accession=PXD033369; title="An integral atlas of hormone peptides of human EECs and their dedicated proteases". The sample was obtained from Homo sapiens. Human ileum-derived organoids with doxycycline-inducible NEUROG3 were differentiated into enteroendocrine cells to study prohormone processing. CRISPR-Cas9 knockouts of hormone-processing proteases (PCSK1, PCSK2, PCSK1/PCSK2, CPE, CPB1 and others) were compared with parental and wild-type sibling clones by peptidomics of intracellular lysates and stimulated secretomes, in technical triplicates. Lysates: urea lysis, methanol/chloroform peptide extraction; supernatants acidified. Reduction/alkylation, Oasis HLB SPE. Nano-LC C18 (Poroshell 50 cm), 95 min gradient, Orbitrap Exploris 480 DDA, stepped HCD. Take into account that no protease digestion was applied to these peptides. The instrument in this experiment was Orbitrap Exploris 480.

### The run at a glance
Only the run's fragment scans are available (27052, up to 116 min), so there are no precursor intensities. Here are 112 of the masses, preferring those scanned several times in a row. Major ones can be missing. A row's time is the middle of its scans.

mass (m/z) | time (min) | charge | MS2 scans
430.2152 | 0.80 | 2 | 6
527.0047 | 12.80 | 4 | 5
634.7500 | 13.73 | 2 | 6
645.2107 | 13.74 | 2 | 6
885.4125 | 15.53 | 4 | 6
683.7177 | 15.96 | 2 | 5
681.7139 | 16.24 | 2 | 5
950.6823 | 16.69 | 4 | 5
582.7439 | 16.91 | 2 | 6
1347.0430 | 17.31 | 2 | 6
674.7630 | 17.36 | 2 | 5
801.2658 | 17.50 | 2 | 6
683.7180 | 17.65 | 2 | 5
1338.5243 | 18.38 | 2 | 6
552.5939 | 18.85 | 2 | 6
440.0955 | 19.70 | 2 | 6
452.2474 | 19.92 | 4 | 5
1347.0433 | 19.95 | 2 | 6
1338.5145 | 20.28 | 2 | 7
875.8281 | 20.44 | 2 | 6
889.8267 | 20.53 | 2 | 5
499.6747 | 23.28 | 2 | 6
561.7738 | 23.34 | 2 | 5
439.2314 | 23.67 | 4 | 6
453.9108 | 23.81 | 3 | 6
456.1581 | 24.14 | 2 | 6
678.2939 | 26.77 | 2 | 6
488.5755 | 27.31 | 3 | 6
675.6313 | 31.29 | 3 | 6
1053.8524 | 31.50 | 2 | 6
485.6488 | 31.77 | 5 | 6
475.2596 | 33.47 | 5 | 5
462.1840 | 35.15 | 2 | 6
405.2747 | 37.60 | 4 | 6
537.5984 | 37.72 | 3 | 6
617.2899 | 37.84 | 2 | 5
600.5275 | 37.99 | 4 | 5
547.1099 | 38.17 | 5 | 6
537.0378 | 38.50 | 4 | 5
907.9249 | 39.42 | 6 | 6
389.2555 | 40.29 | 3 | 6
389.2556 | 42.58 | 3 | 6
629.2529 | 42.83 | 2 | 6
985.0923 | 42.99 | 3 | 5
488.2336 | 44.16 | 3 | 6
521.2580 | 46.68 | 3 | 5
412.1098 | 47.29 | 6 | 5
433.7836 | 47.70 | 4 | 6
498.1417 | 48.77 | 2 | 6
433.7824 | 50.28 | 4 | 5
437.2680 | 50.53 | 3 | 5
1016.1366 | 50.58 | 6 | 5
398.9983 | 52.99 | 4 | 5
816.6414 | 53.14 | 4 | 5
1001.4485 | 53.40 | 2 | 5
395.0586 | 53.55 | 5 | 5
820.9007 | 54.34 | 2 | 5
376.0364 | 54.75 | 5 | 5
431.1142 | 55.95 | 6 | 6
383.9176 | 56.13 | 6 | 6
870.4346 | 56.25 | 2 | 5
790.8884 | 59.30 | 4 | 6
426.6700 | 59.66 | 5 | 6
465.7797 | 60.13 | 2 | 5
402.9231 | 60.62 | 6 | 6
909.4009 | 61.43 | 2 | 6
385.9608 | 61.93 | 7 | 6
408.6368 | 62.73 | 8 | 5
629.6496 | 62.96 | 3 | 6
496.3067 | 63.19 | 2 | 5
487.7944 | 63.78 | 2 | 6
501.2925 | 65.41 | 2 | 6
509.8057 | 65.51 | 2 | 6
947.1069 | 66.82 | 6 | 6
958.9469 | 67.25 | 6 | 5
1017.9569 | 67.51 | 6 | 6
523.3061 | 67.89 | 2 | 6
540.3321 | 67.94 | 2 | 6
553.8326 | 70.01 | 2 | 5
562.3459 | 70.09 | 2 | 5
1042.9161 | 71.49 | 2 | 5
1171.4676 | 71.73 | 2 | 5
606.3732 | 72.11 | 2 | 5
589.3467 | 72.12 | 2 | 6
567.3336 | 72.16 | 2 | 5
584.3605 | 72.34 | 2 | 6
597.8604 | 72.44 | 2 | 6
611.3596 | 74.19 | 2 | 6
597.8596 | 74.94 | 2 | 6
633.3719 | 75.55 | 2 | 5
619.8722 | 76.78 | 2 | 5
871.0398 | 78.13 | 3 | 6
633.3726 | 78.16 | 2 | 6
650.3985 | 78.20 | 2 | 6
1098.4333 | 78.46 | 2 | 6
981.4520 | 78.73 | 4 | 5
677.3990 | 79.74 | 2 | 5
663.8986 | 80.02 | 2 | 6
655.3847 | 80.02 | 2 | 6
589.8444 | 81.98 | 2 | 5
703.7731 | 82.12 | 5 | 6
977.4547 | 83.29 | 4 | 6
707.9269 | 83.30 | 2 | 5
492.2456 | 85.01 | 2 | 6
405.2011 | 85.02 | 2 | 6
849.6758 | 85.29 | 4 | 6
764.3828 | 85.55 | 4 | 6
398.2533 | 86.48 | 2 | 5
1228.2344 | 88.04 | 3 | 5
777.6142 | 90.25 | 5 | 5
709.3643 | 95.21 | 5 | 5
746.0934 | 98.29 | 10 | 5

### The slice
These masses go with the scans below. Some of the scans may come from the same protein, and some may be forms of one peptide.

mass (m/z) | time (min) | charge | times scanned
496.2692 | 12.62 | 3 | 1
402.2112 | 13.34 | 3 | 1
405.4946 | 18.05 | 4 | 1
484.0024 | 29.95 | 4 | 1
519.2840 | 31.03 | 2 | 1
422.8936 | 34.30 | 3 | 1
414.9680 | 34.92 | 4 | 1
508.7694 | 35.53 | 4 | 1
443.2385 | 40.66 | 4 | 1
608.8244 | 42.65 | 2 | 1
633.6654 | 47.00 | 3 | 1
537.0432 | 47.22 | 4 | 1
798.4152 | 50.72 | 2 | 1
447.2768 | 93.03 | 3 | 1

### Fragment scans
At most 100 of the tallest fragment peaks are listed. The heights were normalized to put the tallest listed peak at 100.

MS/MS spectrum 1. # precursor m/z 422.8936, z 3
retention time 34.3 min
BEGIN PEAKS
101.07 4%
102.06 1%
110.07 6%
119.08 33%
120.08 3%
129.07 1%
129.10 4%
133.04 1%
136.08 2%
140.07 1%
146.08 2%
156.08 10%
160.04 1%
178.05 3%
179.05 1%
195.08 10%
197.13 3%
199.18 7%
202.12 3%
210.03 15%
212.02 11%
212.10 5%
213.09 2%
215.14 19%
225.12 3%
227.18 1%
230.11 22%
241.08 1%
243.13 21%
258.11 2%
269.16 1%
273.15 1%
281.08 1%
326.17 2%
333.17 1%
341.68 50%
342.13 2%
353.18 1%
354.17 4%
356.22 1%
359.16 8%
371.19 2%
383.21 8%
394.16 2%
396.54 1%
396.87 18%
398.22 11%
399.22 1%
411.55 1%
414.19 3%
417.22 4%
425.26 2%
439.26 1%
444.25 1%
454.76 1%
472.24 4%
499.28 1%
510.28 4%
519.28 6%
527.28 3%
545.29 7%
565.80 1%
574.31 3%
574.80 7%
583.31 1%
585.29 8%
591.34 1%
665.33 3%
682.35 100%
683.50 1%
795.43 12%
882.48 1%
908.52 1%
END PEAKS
Peptide call: TQEIIPC[Carbamidomethyl]RIH
Est. probability: 99%
From: Retinoic acid receptor responder protein 1 (RARRES1, P49788)
Peak assignments:
y1: 156.08
y2: 269.16
y3: 425.26
y4: 585.29
y5: 682.35
y5++: 341.68
y6: 795.43
y6++: 398.22
y7: 908.52
y7++: 454.76
y8++: 519.28
y9++: 583.31
b2: 230.11
b3: 359.16
b4: 472.24
y5-NH3: 665.33
y5-NH3++: 333.17
y8-H2O++: 510.28
y9-H2O++: 574.31
y9-NH3++: 574.80
b2-H2O: 212.10
b2-NH3: 213.09
b3-NH3: 342.13
a2: 202.12
a4: 444.25
parent-NH3+++: 417.22
internal II-CO: 199.18
internal EI-CO: 215.14
internal EI-H2O: 225.12
internal II: 227.18
internal EI: 243.13
internal QE: 258.11
internal QEI-H2O: 353.18
internal EII: 356.22
internal QEI: 371.19
internal PC[Carbamidomethyl]R: 414.19
internal IPC[Carbamidomethyl]R: 527.28
Q immonium: 101.07
E immonium: 102.06
H immonium: 110.07
C(cam) immonium: 133.04

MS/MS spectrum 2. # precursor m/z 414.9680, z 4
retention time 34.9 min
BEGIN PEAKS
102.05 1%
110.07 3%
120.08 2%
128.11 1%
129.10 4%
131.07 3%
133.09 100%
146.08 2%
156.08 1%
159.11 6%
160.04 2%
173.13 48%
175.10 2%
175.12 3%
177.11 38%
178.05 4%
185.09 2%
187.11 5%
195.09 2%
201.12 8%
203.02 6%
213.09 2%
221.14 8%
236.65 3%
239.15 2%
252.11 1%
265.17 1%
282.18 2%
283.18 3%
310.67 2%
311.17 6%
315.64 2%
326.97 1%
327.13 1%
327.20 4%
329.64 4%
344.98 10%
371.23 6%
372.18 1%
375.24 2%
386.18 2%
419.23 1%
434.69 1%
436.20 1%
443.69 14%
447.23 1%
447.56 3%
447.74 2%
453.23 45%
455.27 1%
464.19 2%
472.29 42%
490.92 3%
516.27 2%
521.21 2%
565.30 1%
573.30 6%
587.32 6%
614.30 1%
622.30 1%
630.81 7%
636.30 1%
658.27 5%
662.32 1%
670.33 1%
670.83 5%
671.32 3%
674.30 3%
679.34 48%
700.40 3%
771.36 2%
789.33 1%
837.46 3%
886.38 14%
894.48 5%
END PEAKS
Peptide call: VSIPDNHGHIDPSLR
Est. probability: 99%
From: Retinoic acid receptor responder protein 1 (RARRES1, P49788)
Peak assignments:
y1: 175.12
y3: 375.24
y4: 472.29
y4++: 236.65
y5: 587.32
y6: 700.40
y7: 837.46
y7++: 419.23
y8: 894.48
y8++: 447.74
y9++: 516.27
y10++: 573.30
y11++: 630.81
y12++: 679.34
y12+++: 453.23
y13+++: 490.92
b2: 187.11
y4-NH3: 455.27
y11-NH3++: 622.30
y12-H2O++: 670.33
y12-NH3++: 670.83
b3-H2O: 282.18
a2: 159.11
internal PDN: 327.13
internal PDNH: 464.19
internal PDNHG: 521.21
internal PDNHGH: 658.27
H immonium: 110.07

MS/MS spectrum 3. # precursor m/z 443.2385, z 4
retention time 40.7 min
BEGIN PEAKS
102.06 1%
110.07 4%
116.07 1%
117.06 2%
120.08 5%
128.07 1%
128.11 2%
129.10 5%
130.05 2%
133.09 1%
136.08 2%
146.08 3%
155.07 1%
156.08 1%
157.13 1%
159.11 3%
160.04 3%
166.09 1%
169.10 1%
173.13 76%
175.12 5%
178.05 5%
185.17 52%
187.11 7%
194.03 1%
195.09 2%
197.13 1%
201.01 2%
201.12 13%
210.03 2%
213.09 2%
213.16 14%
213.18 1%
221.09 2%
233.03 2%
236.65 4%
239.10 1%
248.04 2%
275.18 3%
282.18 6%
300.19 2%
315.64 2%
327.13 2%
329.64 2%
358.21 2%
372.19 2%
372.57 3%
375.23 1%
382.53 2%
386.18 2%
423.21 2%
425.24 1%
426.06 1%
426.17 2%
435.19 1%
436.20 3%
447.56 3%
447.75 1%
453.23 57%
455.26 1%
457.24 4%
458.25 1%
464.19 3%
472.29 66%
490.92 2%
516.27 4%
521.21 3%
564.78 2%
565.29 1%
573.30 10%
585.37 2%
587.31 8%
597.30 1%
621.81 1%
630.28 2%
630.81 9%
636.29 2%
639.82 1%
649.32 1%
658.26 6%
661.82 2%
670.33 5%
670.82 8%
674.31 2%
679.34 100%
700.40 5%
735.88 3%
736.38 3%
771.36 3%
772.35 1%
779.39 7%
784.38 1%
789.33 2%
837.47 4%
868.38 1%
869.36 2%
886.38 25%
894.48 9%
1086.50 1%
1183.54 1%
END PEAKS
Relative to scan 2, the neutral mass is about 113.08 Da heavier. Shared peaks include scan 2's y8, y8++, y9++, y10++, y11++, y12++, y12+++ and y13+++. Shifted by that mass: that scan's b2 to 300.19 (b3 here).
Peptide call: IVSIPDNHGHIDPSLR
Est. probability: 99%
From: Retinoic acid receptor responder protein 1 (RARRES1, P49788)
Peak assignments:
y1: 175.12
y3: 375.23
y4: 472.29
y4++: 236.65
y5: 587.31
y6: 700.40
y7: 837.47
y8: 894.48
y8++: 447.75
y9++: 516.27
y10++: 573.30
y10+++: 382.53
y11++: 630.81
y12++: 679.34
y12+++: 453.23
y13++: 735.88
y13+++: 490.92
y14++: 779.39
b2: 213.16
b3: 300.19
y3-NH3: 358.21
y4-NH3: 455.26
y10-NH3++: 564.78
y11-H2O++: 621.81
y12-H2O++: 670.33
y12-NH3++: 670.82
b3-H2O: 282.18
a2: 185.17
internal VS-CO: 159.11
internal VS-H2O: 169.10
internal SI-CO: 173.13
internal VS: 187.11
internal HG: 195.09
internal SI: 201.12
internal PD: 213.09
internal PDN: 327.13
internal PDNH: 464.19
internal PDNHG: 521.21
H immonium: 110.07
y13++ 13C: 736.38

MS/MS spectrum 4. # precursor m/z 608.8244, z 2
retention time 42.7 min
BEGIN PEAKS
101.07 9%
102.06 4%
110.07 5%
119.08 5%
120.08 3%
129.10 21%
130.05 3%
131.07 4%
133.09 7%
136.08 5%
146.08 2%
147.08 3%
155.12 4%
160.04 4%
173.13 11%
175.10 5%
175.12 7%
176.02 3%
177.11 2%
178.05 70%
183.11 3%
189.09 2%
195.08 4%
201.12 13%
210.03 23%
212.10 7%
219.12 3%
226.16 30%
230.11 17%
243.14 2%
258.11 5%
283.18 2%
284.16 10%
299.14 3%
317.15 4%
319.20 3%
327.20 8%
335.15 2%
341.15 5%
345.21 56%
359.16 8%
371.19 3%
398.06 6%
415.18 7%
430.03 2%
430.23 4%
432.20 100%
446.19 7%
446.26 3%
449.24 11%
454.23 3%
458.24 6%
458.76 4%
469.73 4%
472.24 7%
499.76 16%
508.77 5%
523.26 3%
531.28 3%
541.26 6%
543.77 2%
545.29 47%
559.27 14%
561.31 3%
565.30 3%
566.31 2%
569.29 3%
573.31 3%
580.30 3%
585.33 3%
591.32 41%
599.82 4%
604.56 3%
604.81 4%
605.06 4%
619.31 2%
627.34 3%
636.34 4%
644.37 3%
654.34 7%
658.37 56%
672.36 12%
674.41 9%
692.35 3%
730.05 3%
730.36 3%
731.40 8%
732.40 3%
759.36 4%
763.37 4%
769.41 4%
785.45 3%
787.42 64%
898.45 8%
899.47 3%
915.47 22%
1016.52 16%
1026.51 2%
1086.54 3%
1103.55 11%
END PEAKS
Peptide call: LSTQEIIPC[Carbamidomethyl]R
Est. probability: 99%
From: Retinoic acid receptor responder protein 1 (RARRES1, P49788)
Peak assignments:
y1: 175.12
y2: 335.15
y3: 432.20
y4: 545.29
y5: 658.37
y6: 787.42
y7: 915.47
y7++: 458.24
y8: 1016.52
y8++: 508.77
y9: 1103.55
b2: 201.12
b4: 430.23
b5: 559.27
b6: 672.36
b7: 785.45
y3-NH3: 415.18
y6-H2O: 769.41
y7-NH3: 898.45
y7-H2O++: 449.24
y8-H2O++: 499.76
y9-NH3: 1086.54
y9-NH3++: 543.77
b2-H2O: 183.11
b3-H2O: 284.16
b5-H2O: 541.26
b6-H2O: 654.34
a2: 173.13
parent-H2O++: 599.82
internal ST: 189.09
internal TQ-H2O: 212.10
internal TQ: 230.11
internal EI: 243.14
internal QE: 258.11
internal STQ-H2O: 299.14
internal STQ: 317.15
internal TQE-H2O: 341.15
internal TQE: 359.16
internal QEI: 371.19
internal STQE: 446.19
internal TQEI: 472.24
Q immonium: 101.07
E immonium: 102.06

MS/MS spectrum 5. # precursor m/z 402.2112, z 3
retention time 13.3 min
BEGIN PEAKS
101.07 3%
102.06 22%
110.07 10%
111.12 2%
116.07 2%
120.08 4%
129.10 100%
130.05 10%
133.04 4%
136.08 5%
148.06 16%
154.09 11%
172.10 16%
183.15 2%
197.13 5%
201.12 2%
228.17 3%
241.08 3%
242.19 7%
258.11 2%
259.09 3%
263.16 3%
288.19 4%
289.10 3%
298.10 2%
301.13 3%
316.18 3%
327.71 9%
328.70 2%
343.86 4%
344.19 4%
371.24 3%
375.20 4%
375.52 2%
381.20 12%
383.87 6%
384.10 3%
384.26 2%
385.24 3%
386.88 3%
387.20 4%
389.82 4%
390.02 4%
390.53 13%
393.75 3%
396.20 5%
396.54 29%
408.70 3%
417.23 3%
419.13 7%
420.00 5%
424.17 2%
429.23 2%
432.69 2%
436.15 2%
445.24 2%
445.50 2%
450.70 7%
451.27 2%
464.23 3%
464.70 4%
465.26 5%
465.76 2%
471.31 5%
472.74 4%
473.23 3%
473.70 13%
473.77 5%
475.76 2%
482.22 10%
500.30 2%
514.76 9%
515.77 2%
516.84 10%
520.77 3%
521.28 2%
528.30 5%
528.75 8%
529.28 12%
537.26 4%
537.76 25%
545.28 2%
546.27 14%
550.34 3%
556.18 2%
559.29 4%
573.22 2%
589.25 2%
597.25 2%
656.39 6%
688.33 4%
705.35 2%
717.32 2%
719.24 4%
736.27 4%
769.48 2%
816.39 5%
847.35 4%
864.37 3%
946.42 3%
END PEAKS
Peptide call: LKVKYHC[Carbamidomethyl]QE
Est. probability: 99%
From: Retinoic acid receptor responder protein 1 (RARRES1, P49788)
Peak assignments:
y1: 148.06
y3: 436.15
y4: 573.22
y5: 736.27
y6: 864.37
y6++: 432.69
y7++: 482.22
y8++: 546.27
b2: 242.19
b6: 769.48
b6++: 385.24
b7++: 465.26
b8++: 529.28
y1-H2O: 130.05
y2-H2O: 258.11
y2-NH3: 259.09
y3-NH3: 419.13
y4-NH3: 556.18
y5-NH3: 719.24
y6-NH3: 847.35
y6-NH3++: 424.17
y7-NH3: 946.42
y8-H2O++: 537.26
y8-NH3++: 537.76
b8-NH3++: 520.77
parent-NH3+++: 396.54
internal KYH: 429.23
internal VKYH: 528.30
Q immonium: 101.07
E immonium: 102.06
H immonium: 110.07
C(cam) immonium: 133.04
Y immonium: 136.08

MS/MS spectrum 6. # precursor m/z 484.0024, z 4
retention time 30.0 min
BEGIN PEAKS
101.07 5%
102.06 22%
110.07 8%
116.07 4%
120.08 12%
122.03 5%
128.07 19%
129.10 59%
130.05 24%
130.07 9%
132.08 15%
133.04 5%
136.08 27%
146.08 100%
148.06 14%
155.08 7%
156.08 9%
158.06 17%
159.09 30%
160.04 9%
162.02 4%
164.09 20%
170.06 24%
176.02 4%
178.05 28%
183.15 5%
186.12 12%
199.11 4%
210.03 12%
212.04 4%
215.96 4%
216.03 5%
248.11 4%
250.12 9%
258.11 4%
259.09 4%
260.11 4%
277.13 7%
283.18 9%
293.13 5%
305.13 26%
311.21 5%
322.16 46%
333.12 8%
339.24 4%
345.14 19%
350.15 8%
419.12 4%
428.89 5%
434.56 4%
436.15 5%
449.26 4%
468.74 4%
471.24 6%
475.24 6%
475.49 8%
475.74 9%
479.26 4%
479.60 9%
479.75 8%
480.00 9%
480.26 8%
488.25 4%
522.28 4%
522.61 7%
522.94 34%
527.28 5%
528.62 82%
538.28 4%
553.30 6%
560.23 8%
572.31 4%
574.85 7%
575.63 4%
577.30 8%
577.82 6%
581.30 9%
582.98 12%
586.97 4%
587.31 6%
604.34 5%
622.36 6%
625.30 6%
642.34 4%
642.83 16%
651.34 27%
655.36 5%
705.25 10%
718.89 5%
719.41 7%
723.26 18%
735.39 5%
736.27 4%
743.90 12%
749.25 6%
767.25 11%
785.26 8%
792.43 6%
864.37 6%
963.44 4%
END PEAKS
Relative to scan 5, this peptide measures about 728.37 Da heavier. The peaks in common include that scan's y1, y3, y5 and y6.
Peptide call: WYPGKPLKVKYHC[Carbamidomethyl]QE
Est. probability: 99%
From: Retinoic acid receptor responder protein 1 (RARRES1, P49788)
Peak assignments:
y1: 148.06
y3: 436.15
y5: 736.27
y6: 864.37
y7: 963.44
y10++: 651.34
y10+++: 434.56
y12++: 743.90
y13++: 792.43
y13+++: 528.62
y14+++: 582.98
b2: 350.15
b13+++: 553.30
y1-H2O: 130.05
y2-H2O: 258.11
y2-NH3: 259.09
y3-NH3: 419.12
y10-H2O++: 642.34
y10-NH3++: 642.83
y12-NH3++: 735.39
a2: 322.16
parent-NH3++++: 479.75
internal PGK: 283.18
internal KPL: 339.24
Q immonium: 101.07
E immonium: 102.06
H immonium: 110.07
C(cam) immonium: 133.04
Y immonium: 136.08
W immonium: 159.09

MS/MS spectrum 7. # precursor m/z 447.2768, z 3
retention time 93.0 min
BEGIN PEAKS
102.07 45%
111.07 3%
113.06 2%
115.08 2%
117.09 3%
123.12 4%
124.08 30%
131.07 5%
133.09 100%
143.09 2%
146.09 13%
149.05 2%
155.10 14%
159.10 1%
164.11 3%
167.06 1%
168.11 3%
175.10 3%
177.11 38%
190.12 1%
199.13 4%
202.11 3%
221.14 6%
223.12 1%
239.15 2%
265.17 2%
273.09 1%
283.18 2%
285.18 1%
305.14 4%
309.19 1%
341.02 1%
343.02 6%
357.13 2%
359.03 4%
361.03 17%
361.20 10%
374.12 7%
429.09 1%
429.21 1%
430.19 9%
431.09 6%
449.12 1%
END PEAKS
Peptide call: no peptide assigned

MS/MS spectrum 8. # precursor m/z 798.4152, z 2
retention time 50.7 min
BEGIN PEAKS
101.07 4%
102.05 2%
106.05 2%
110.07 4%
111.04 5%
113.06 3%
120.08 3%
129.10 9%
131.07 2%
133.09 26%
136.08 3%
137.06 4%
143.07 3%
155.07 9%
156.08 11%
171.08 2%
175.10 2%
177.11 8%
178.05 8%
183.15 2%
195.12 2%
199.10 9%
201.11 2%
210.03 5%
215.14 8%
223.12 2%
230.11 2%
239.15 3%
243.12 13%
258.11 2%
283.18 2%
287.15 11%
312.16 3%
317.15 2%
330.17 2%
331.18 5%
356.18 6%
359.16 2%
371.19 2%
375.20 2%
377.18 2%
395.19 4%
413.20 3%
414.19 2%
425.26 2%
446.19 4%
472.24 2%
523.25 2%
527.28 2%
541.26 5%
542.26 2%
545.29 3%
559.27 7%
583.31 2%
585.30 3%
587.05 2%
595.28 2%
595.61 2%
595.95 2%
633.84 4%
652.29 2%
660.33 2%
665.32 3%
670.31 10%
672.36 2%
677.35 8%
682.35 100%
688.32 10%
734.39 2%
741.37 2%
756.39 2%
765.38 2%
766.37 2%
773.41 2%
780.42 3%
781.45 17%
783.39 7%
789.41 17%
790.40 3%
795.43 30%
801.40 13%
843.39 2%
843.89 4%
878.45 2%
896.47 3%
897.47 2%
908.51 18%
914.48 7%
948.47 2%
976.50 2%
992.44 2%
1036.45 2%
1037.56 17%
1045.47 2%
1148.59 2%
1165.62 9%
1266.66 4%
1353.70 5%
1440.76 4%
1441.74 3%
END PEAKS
Compared with scan 1, this peptide measures about 329.16 Da heavier. The peaks in common include that scan's y1, y3, y4, y5, y6, y7 and y9++. Moved by the same mass: scan 1's b2 to 559.27 (b5 here), b3 to 688.32 (b6 here), b4 to 801.40 (b7 here).
Peptide call: ELSTQEIIPC[Carbamidomethyl]RIH
Est. probability: 99%
From: Retinoic acid receptor responder protein 1 (RARRES1, P49788)
Peak assignments:
y1: 156.08
y3: 425.26
y4: 585.30
y5: 682.35
y6: 795.43
y7: 908.51
y8: 1037.56
y9: 1165.62
y9++: 583.31
y10: 1266.66
y10++: 633.84
y11: 1353.70
y11++: 677.35
b3: 330.17
b5: 559.27
b6: 688.32
b7: 801.40
b8: 914.48
b12: 1440.76
y5-NH3: 665.32
y9-NH3: 1148.59
b3-H2O: 312.16
b4-H2O: 413.20
b5-H2O: 541.26
b6-H2O: 670.31
b7-H2O: 783.39
b8-H2O: 896.47
b8-NH3: 897.47
a1: 102.05
a2: 215.14
a6: 660.33
a7: 773.41
parent-H2O++: 789.41
internal TQ: 230.11
internal QE: 258.11
internal STQ: 317.15
internal TQE: 359.16
internal QEI: 371.19
internal PC[Carbamidomethyl]R: 414.19
internal STQE: 446.19
internal TQEI: 472.24
internal IPC[Carbamidomethyl]R: 527.28
Q immonium: 101.07
H immonium: 110.07

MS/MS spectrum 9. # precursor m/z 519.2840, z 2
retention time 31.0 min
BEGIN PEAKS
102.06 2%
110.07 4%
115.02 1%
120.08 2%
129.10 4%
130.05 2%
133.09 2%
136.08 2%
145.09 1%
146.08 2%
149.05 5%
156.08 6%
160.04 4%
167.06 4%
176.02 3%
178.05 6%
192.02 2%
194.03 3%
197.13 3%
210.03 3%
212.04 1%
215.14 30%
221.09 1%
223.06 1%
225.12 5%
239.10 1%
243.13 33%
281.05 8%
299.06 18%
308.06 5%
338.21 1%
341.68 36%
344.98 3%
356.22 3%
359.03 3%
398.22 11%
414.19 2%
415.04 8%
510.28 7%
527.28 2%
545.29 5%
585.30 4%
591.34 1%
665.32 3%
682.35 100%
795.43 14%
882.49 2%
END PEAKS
Relative to scan 1, the neutral mass is about 229.11 Da lighter. Shared peaks include scan 1's y1, y4, y5, y5++, y6 and y6++. Moved by the same mass: scan 1's b4 to 243.13 (b2 here).
Peptide call: EIIPC[Carbamidomethyl]RIH
Est. probability: 98%
From: Retinoic acid receptor responder protein 1 (RARRES1, P49788)
Peak assignments:
y1: 156.08
y4: 585.30
y5: 682.35
y5++: 341.68
y6: 795.43
y6++: 398.22
b2: 243.13
b3: 356.22
b7: 882.49
y5-NH3: 665.32
b2-H2O: 225.12
b3-H2O: 338.21
a1: 102.06
a2: 215.14
parent-H2O++: 510.28
internal PC[Carbamidomethyl]R: 414.19
internal IPC[Carbamidomethyl]R: 527.28
H immonium: 110.07

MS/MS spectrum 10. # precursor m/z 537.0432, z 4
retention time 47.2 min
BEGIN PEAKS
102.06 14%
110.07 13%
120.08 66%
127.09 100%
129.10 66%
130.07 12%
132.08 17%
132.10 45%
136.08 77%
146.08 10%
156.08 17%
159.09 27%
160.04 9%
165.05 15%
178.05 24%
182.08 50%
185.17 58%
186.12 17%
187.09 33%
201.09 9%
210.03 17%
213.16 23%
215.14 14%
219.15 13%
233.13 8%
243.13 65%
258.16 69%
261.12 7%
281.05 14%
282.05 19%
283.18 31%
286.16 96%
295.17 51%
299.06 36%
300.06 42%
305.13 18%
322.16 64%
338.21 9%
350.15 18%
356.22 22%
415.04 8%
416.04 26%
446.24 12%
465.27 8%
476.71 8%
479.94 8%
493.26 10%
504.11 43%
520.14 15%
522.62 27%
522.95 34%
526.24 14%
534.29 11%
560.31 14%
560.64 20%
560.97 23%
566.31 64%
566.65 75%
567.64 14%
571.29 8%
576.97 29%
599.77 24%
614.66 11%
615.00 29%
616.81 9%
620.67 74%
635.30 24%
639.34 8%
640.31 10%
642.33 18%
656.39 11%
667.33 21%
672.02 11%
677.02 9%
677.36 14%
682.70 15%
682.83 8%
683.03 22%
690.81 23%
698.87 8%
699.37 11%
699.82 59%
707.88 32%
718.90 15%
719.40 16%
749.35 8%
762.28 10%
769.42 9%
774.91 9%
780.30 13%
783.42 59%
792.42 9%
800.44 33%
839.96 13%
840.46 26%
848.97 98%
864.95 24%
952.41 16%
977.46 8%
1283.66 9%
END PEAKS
Peptide call: VWYPGKPLKVKYHC[Carbamidomethyl]QEL
Est. probability: 90%
From: Retinoic acid receptor responder protein 1 (RARRES1, P49788)
Peak assignments:
y1: 132.10
y7: 977.46
y11++: 707.88
y13++: 800.44
y14++: 848.97
y14+++: 566.31
y15+++: 620.67
y16+++: 682.70
b2: 286.16
b16+++: 672.02
y2-H2O: 243.13
y11-H2O++: 698.87
y11-NH3++: 699.37
y14-H2O++: 839.96
y14-NH3++: 840.46
a2: 258.16
internal PGK: 283.18
internal YPGK: 446.24
E immonium: 102.06
H immonium: 110.07
Y immonium: 136.08
W immonium: 159.09
y14+++ 13C: 566.65
y16+++ 13C: 683.03

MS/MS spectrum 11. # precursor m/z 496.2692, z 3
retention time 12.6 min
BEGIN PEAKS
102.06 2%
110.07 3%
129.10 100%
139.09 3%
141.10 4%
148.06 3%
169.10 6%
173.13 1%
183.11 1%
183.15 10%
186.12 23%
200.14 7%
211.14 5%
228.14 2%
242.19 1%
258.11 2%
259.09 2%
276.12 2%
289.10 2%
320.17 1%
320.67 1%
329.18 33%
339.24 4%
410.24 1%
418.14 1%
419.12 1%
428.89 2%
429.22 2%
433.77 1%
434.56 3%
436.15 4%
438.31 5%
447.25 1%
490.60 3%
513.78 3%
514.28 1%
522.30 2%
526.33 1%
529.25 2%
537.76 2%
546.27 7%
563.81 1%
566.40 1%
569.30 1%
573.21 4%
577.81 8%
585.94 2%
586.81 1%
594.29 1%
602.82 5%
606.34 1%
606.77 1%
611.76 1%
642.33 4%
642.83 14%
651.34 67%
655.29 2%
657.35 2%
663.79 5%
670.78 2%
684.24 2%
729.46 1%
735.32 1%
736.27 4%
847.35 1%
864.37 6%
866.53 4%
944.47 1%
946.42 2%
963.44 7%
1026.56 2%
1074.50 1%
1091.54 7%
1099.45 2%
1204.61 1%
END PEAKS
Relative to scan 5, the neutral mass is about 282.17 Da heavier. Shared peaks include that scan's y1, y3, y4, y5, y6 and y8++. Shifted by that mass, divided by the ion's charge: scan 5's b6++ to 526.33 (b9++ here), b7++ to 606.34 (b10++ here).
Peptide call: GKPLKVKYHC[Carbamidomethyl]QE
Est. probability: 99%
From: Retinoic acid receptor responder protein 1 (RARRES1, P49788)
Peak assignments:
y1: 148.06
y2: 276.12
y3: 436.15
y4: 573.21
y5: 736.27
y6: 864.37
y7: 963.44
y8: 1091.54
y8++: 546.27
y9: 1204.61
y9++: 602.82
y10++: 651.34
y10+++: 434.56
b2: 186.12
b9++: 526.33
b10++: 606.34
y2-H2O: 258.11
y2-NH3: 259.09
y3-H2O: 418.14
y3-NH3: 419.12
y6-NH3: 847.35
y8-NH3: 1074.50
y8-NH3++: 537.76
y9-NH3++: 594.29
y10-H2O++: 642.33
y10-NH3++: 642.83
b2-NH3: 169.10
parent-NH3+++: 490.60
internal PL-CO: 183.15
internal PL: 211.14
internal LK: 242.19
internal C[Carbamidomethyl]Q: 289.10
internal KPL: 339.24
internal KYH: 429.22
internal PLKV: 438.31
internal PLKVK: 566.40
internal PLKVKY: 729.46
E immonium: 102.06
H immonium: 110.07

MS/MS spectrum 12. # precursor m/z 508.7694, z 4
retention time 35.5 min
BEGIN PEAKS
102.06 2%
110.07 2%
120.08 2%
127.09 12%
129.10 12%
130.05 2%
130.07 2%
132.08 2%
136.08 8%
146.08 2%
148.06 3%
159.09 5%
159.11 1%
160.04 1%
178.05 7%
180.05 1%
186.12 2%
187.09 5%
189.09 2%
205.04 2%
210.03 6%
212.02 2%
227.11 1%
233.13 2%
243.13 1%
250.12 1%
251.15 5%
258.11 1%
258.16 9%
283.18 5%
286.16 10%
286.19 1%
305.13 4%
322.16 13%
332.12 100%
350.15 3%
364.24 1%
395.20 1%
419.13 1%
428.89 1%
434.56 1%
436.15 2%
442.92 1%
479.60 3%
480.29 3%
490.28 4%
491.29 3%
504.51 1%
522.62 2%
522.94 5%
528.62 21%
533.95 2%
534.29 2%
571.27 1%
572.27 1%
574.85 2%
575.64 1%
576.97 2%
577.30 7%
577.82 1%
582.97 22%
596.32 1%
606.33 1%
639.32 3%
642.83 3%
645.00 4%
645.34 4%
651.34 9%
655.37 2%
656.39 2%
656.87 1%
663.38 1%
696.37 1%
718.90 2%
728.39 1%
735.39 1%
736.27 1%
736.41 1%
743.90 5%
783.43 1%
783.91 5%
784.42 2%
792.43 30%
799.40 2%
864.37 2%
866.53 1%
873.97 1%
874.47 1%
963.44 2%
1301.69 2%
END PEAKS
Against scan 6, the neutral mass is about 99.07 Da heavier. Shared peaks include scan 6's y6, y7, y10++, y10+++, y12++, y13++, y13+++ and y14+++.
Peptide call: VWYPGKPLKVKYHC[Carbamidomethyl]QE
Est. probability: 99%
From: Retinoic acid receptor responder protein 1 (RARRES1, P49788)
Peak assignments:
y1: 148.06
y3: 436.15
y5: 736.27
y6: 864.37
y7: 963.44
y10++: 651.34
y10+++: 434.56
y12++: 743.90
y13++: 792.43
y13+++: 528.62
y14+++: 582.97
y15+++: 645.00
b2: 286.16
y1-H2O: 130.05
y2-H2O: 258.11
y3-NH3: 419.13
y10-NH3++: 642.83
y12-NH3++: 735.39
y13-H2O++: 783.43
y13-NH3++: 783.91
a2: 258.16
parent-NH3++++: 504.51
internal PGK: 283.18
E immonium: 102.06
H immonium: 110.07
Y immonium: 136.08
W immonium: 159.09

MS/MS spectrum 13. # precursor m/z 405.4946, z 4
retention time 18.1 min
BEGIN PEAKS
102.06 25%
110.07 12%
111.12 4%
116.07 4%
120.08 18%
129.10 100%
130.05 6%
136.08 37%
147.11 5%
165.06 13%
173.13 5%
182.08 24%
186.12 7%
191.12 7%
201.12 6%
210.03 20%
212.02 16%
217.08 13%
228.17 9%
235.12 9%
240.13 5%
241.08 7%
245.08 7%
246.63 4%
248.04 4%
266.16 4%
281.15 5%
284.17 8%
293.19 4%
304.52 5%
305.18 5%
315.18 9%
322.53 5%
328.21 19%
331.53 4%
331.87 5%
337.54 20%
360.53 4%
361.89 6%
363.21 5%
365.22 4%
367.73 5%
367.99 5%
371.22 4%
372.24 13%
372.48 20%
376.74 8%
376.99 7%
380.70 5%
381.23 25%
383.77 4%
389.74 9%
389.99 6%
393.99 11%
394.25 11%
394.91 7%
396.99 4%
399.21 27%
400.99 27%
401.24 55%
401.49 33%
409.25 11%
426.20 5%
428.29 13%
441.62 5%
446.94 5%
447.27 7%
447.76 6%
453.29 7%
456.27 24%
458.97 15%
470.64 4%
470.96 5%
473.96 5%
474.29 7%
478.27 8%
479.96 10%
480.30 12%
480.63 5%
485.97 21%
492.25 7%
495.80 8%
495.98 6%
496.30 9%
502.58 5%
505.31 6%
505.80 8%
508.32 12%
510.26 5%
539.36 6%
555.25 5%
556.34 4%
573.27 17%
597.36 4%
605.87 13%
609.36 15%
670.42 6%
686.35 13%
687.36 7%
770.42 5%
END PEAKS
Peptide call: DEKKKGPKVTVKVY
Est. probability: 99%
From: Peptidyl-prolyl cis-trans isomerase B (PPIB, P23284)
Peak assignments:
y1: 182.08
y2: 281.15
y3: 409.25
y4: 508.32
y5: 609.36
y5++: 305.18
y9++: 495.80
y12+++: 458.97
y13++++: 376.74
b2: 245.08
b5++: 315.18
b8++: 456.27
b8+++: 304.52
b9++: 505.80
b9+++: 337.54
b10++: 556.34
b10+++: 371.22
b11++: 605.87
b12+++: 446.94
b13+++: 479.96
b8-NH3++: 447.76
b11-NH3++: 597.36
a2: 217.08
parent-H2O++++: 400.99
parent-NH3++++: 401.24
internal KVTV: 428.29
E immonium: 102.06
Y immonium: 136.08
y13++++ 13C: 376.99
parent-NH3++++ 13C: 401.49
b12+++ 13C: 447.27
b13+++ 13C: 480.30
y9++ 13C: 496.30

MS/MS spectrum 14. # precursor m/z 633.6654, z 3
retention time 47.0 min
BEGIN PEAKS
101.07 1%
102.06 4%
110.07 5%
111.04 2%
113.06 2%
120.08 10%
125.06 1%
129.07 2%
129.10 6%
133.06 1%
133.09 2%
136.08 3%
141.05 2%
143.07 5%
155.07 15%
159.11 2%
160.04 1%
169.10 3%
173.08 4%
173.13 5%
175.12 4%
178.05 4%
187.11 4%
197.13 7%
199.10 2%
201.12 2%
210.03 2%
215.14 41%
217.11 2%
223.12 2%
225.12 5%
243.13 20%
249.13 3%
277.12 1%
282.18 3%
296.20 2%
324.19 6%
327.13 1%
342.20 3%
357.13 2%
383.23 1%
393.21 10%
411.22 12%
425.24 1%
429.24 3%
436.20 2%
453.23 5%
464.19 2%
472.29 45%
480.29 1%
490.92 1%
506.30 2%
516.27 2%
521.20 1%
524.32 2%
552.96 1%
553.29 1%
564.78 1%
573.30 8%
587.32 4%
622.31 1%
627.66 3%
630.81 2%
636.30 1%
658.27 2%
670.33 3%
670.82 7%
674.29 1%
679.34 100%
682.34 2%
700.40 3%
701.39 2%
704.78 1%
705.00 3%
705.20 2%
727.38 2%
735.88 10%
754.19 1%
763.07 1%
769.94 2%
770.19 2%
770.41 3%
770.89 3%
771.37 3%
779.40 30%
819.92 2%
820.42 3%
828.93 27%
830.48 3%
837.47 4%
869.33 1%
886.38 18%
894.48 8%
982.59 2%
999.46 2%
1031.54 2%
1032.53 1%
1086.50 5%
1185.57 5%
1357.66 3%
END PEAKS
Relative to scan 3, this peptide measures about 129.05 Da heavier. Shared peaks include scan 3's y7, y8, y9++, y10++, y11++, y12++, y13++ and y14++. Moved by the same mass: scan 3's b2 to 342.20 (b3 here), b3 to 429.24 (b4 here).
Peptide call: EIVSIPDNHGHIDPSLR
Est. probability: 99%
From: Retinoic acid receptor responder protein 1 (RARRES1, P49788)
Peak assignments:
y1: 175.12
y4: 472.29
y5: 587.32
y6: 700.40
y7: 837.47
y8: 894.48
y9: 1031.54
y9++: 516.27
y10++: 573.30
y11++: 630.81
y12: 1357.66
y12++: 679.34
y13++: 735.88
y14++: 779.40
y15++: 828.93
y15+++: 552.96
b2: 243.13
b3: 342.20
b4: 429.24
y10-NH3++: 564.78
y12-H2O++: 670.33
y12-NH3++: 670.82
y14-NH3++: 770.89
y15-H2O++: 819.92
b2-H2O: 225.12
b3-H2O: 324.19
b4-H2O: 411.22
a1: 102.06
a2: 215.14
parent-H2O+++: 627.66
internal VS-CO: 159.11
internal VS-H2O: 169.10
internal SI-CO: 173.13
internal VS: 187.11
internal SI: 201.12
internal PDN: 327.13
internal PDNH: 464.19
internal PDNHGH: 658.27
H immonium: 110.07
y15+++ 13C: 553.29
y15-H2O++ 13C: 820.42

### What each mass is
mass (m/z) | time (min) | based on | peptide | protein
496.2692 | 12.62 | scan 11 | GKPLKVKYHC[Carbamidomethyl]QE | RARRES1
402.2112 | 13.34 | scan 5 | LKVKYHC[Carbamidomethyl]QE | RARRES1
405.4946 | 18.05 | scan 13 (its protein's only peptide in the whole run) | DEKKKGPKVTVKVY | PPIB (rests on one peptide)
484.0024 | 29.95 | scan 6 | WYPGKPLKVKYHC[Carbamidomethyl]QE | RARRES1
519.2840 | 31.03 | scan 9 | EIIPC[Carbamidomethyl]RIH | RARRES1
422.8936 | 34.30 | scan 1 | TQEIIPC[Carbamidomethyl]RIH | RARRES1
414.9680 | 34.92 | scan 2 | VSIPDNHGHIDPSLR | RARRES1
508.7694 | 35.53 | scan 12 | VWYPGKPLKVKYHC[Carbamidomethyl]QE | RARRES1
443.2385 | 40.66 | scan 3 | IVSIPDNHGHIDPSLR | RARRES1
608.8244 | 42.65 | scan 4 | LSTQEIIPC[Carbamidomethyl]R | RARRES1
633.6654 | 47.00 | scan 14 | EIVSIPDNHGHIDPSLR | RARRES1
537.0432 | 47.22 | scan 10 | VWYPGKPLKVKYHC[Carbamidomethyl]QEL | RARRES1
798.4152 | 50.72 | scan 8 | ELSTQEIIPC[Carbamidomethyl]RIH | RARRES1
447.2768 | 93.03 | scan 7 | not assigned | -

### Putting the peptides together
- Scans 1, 2, 3, 4, 5, 6, 8, 9, 10, 11, 12 and 14: 12 peptides of Retinoic acid receptor responder protein 1 (RARRES1, P49788). These scans cover residues 173-189, 241-253 and 255-271 of its 294 residues.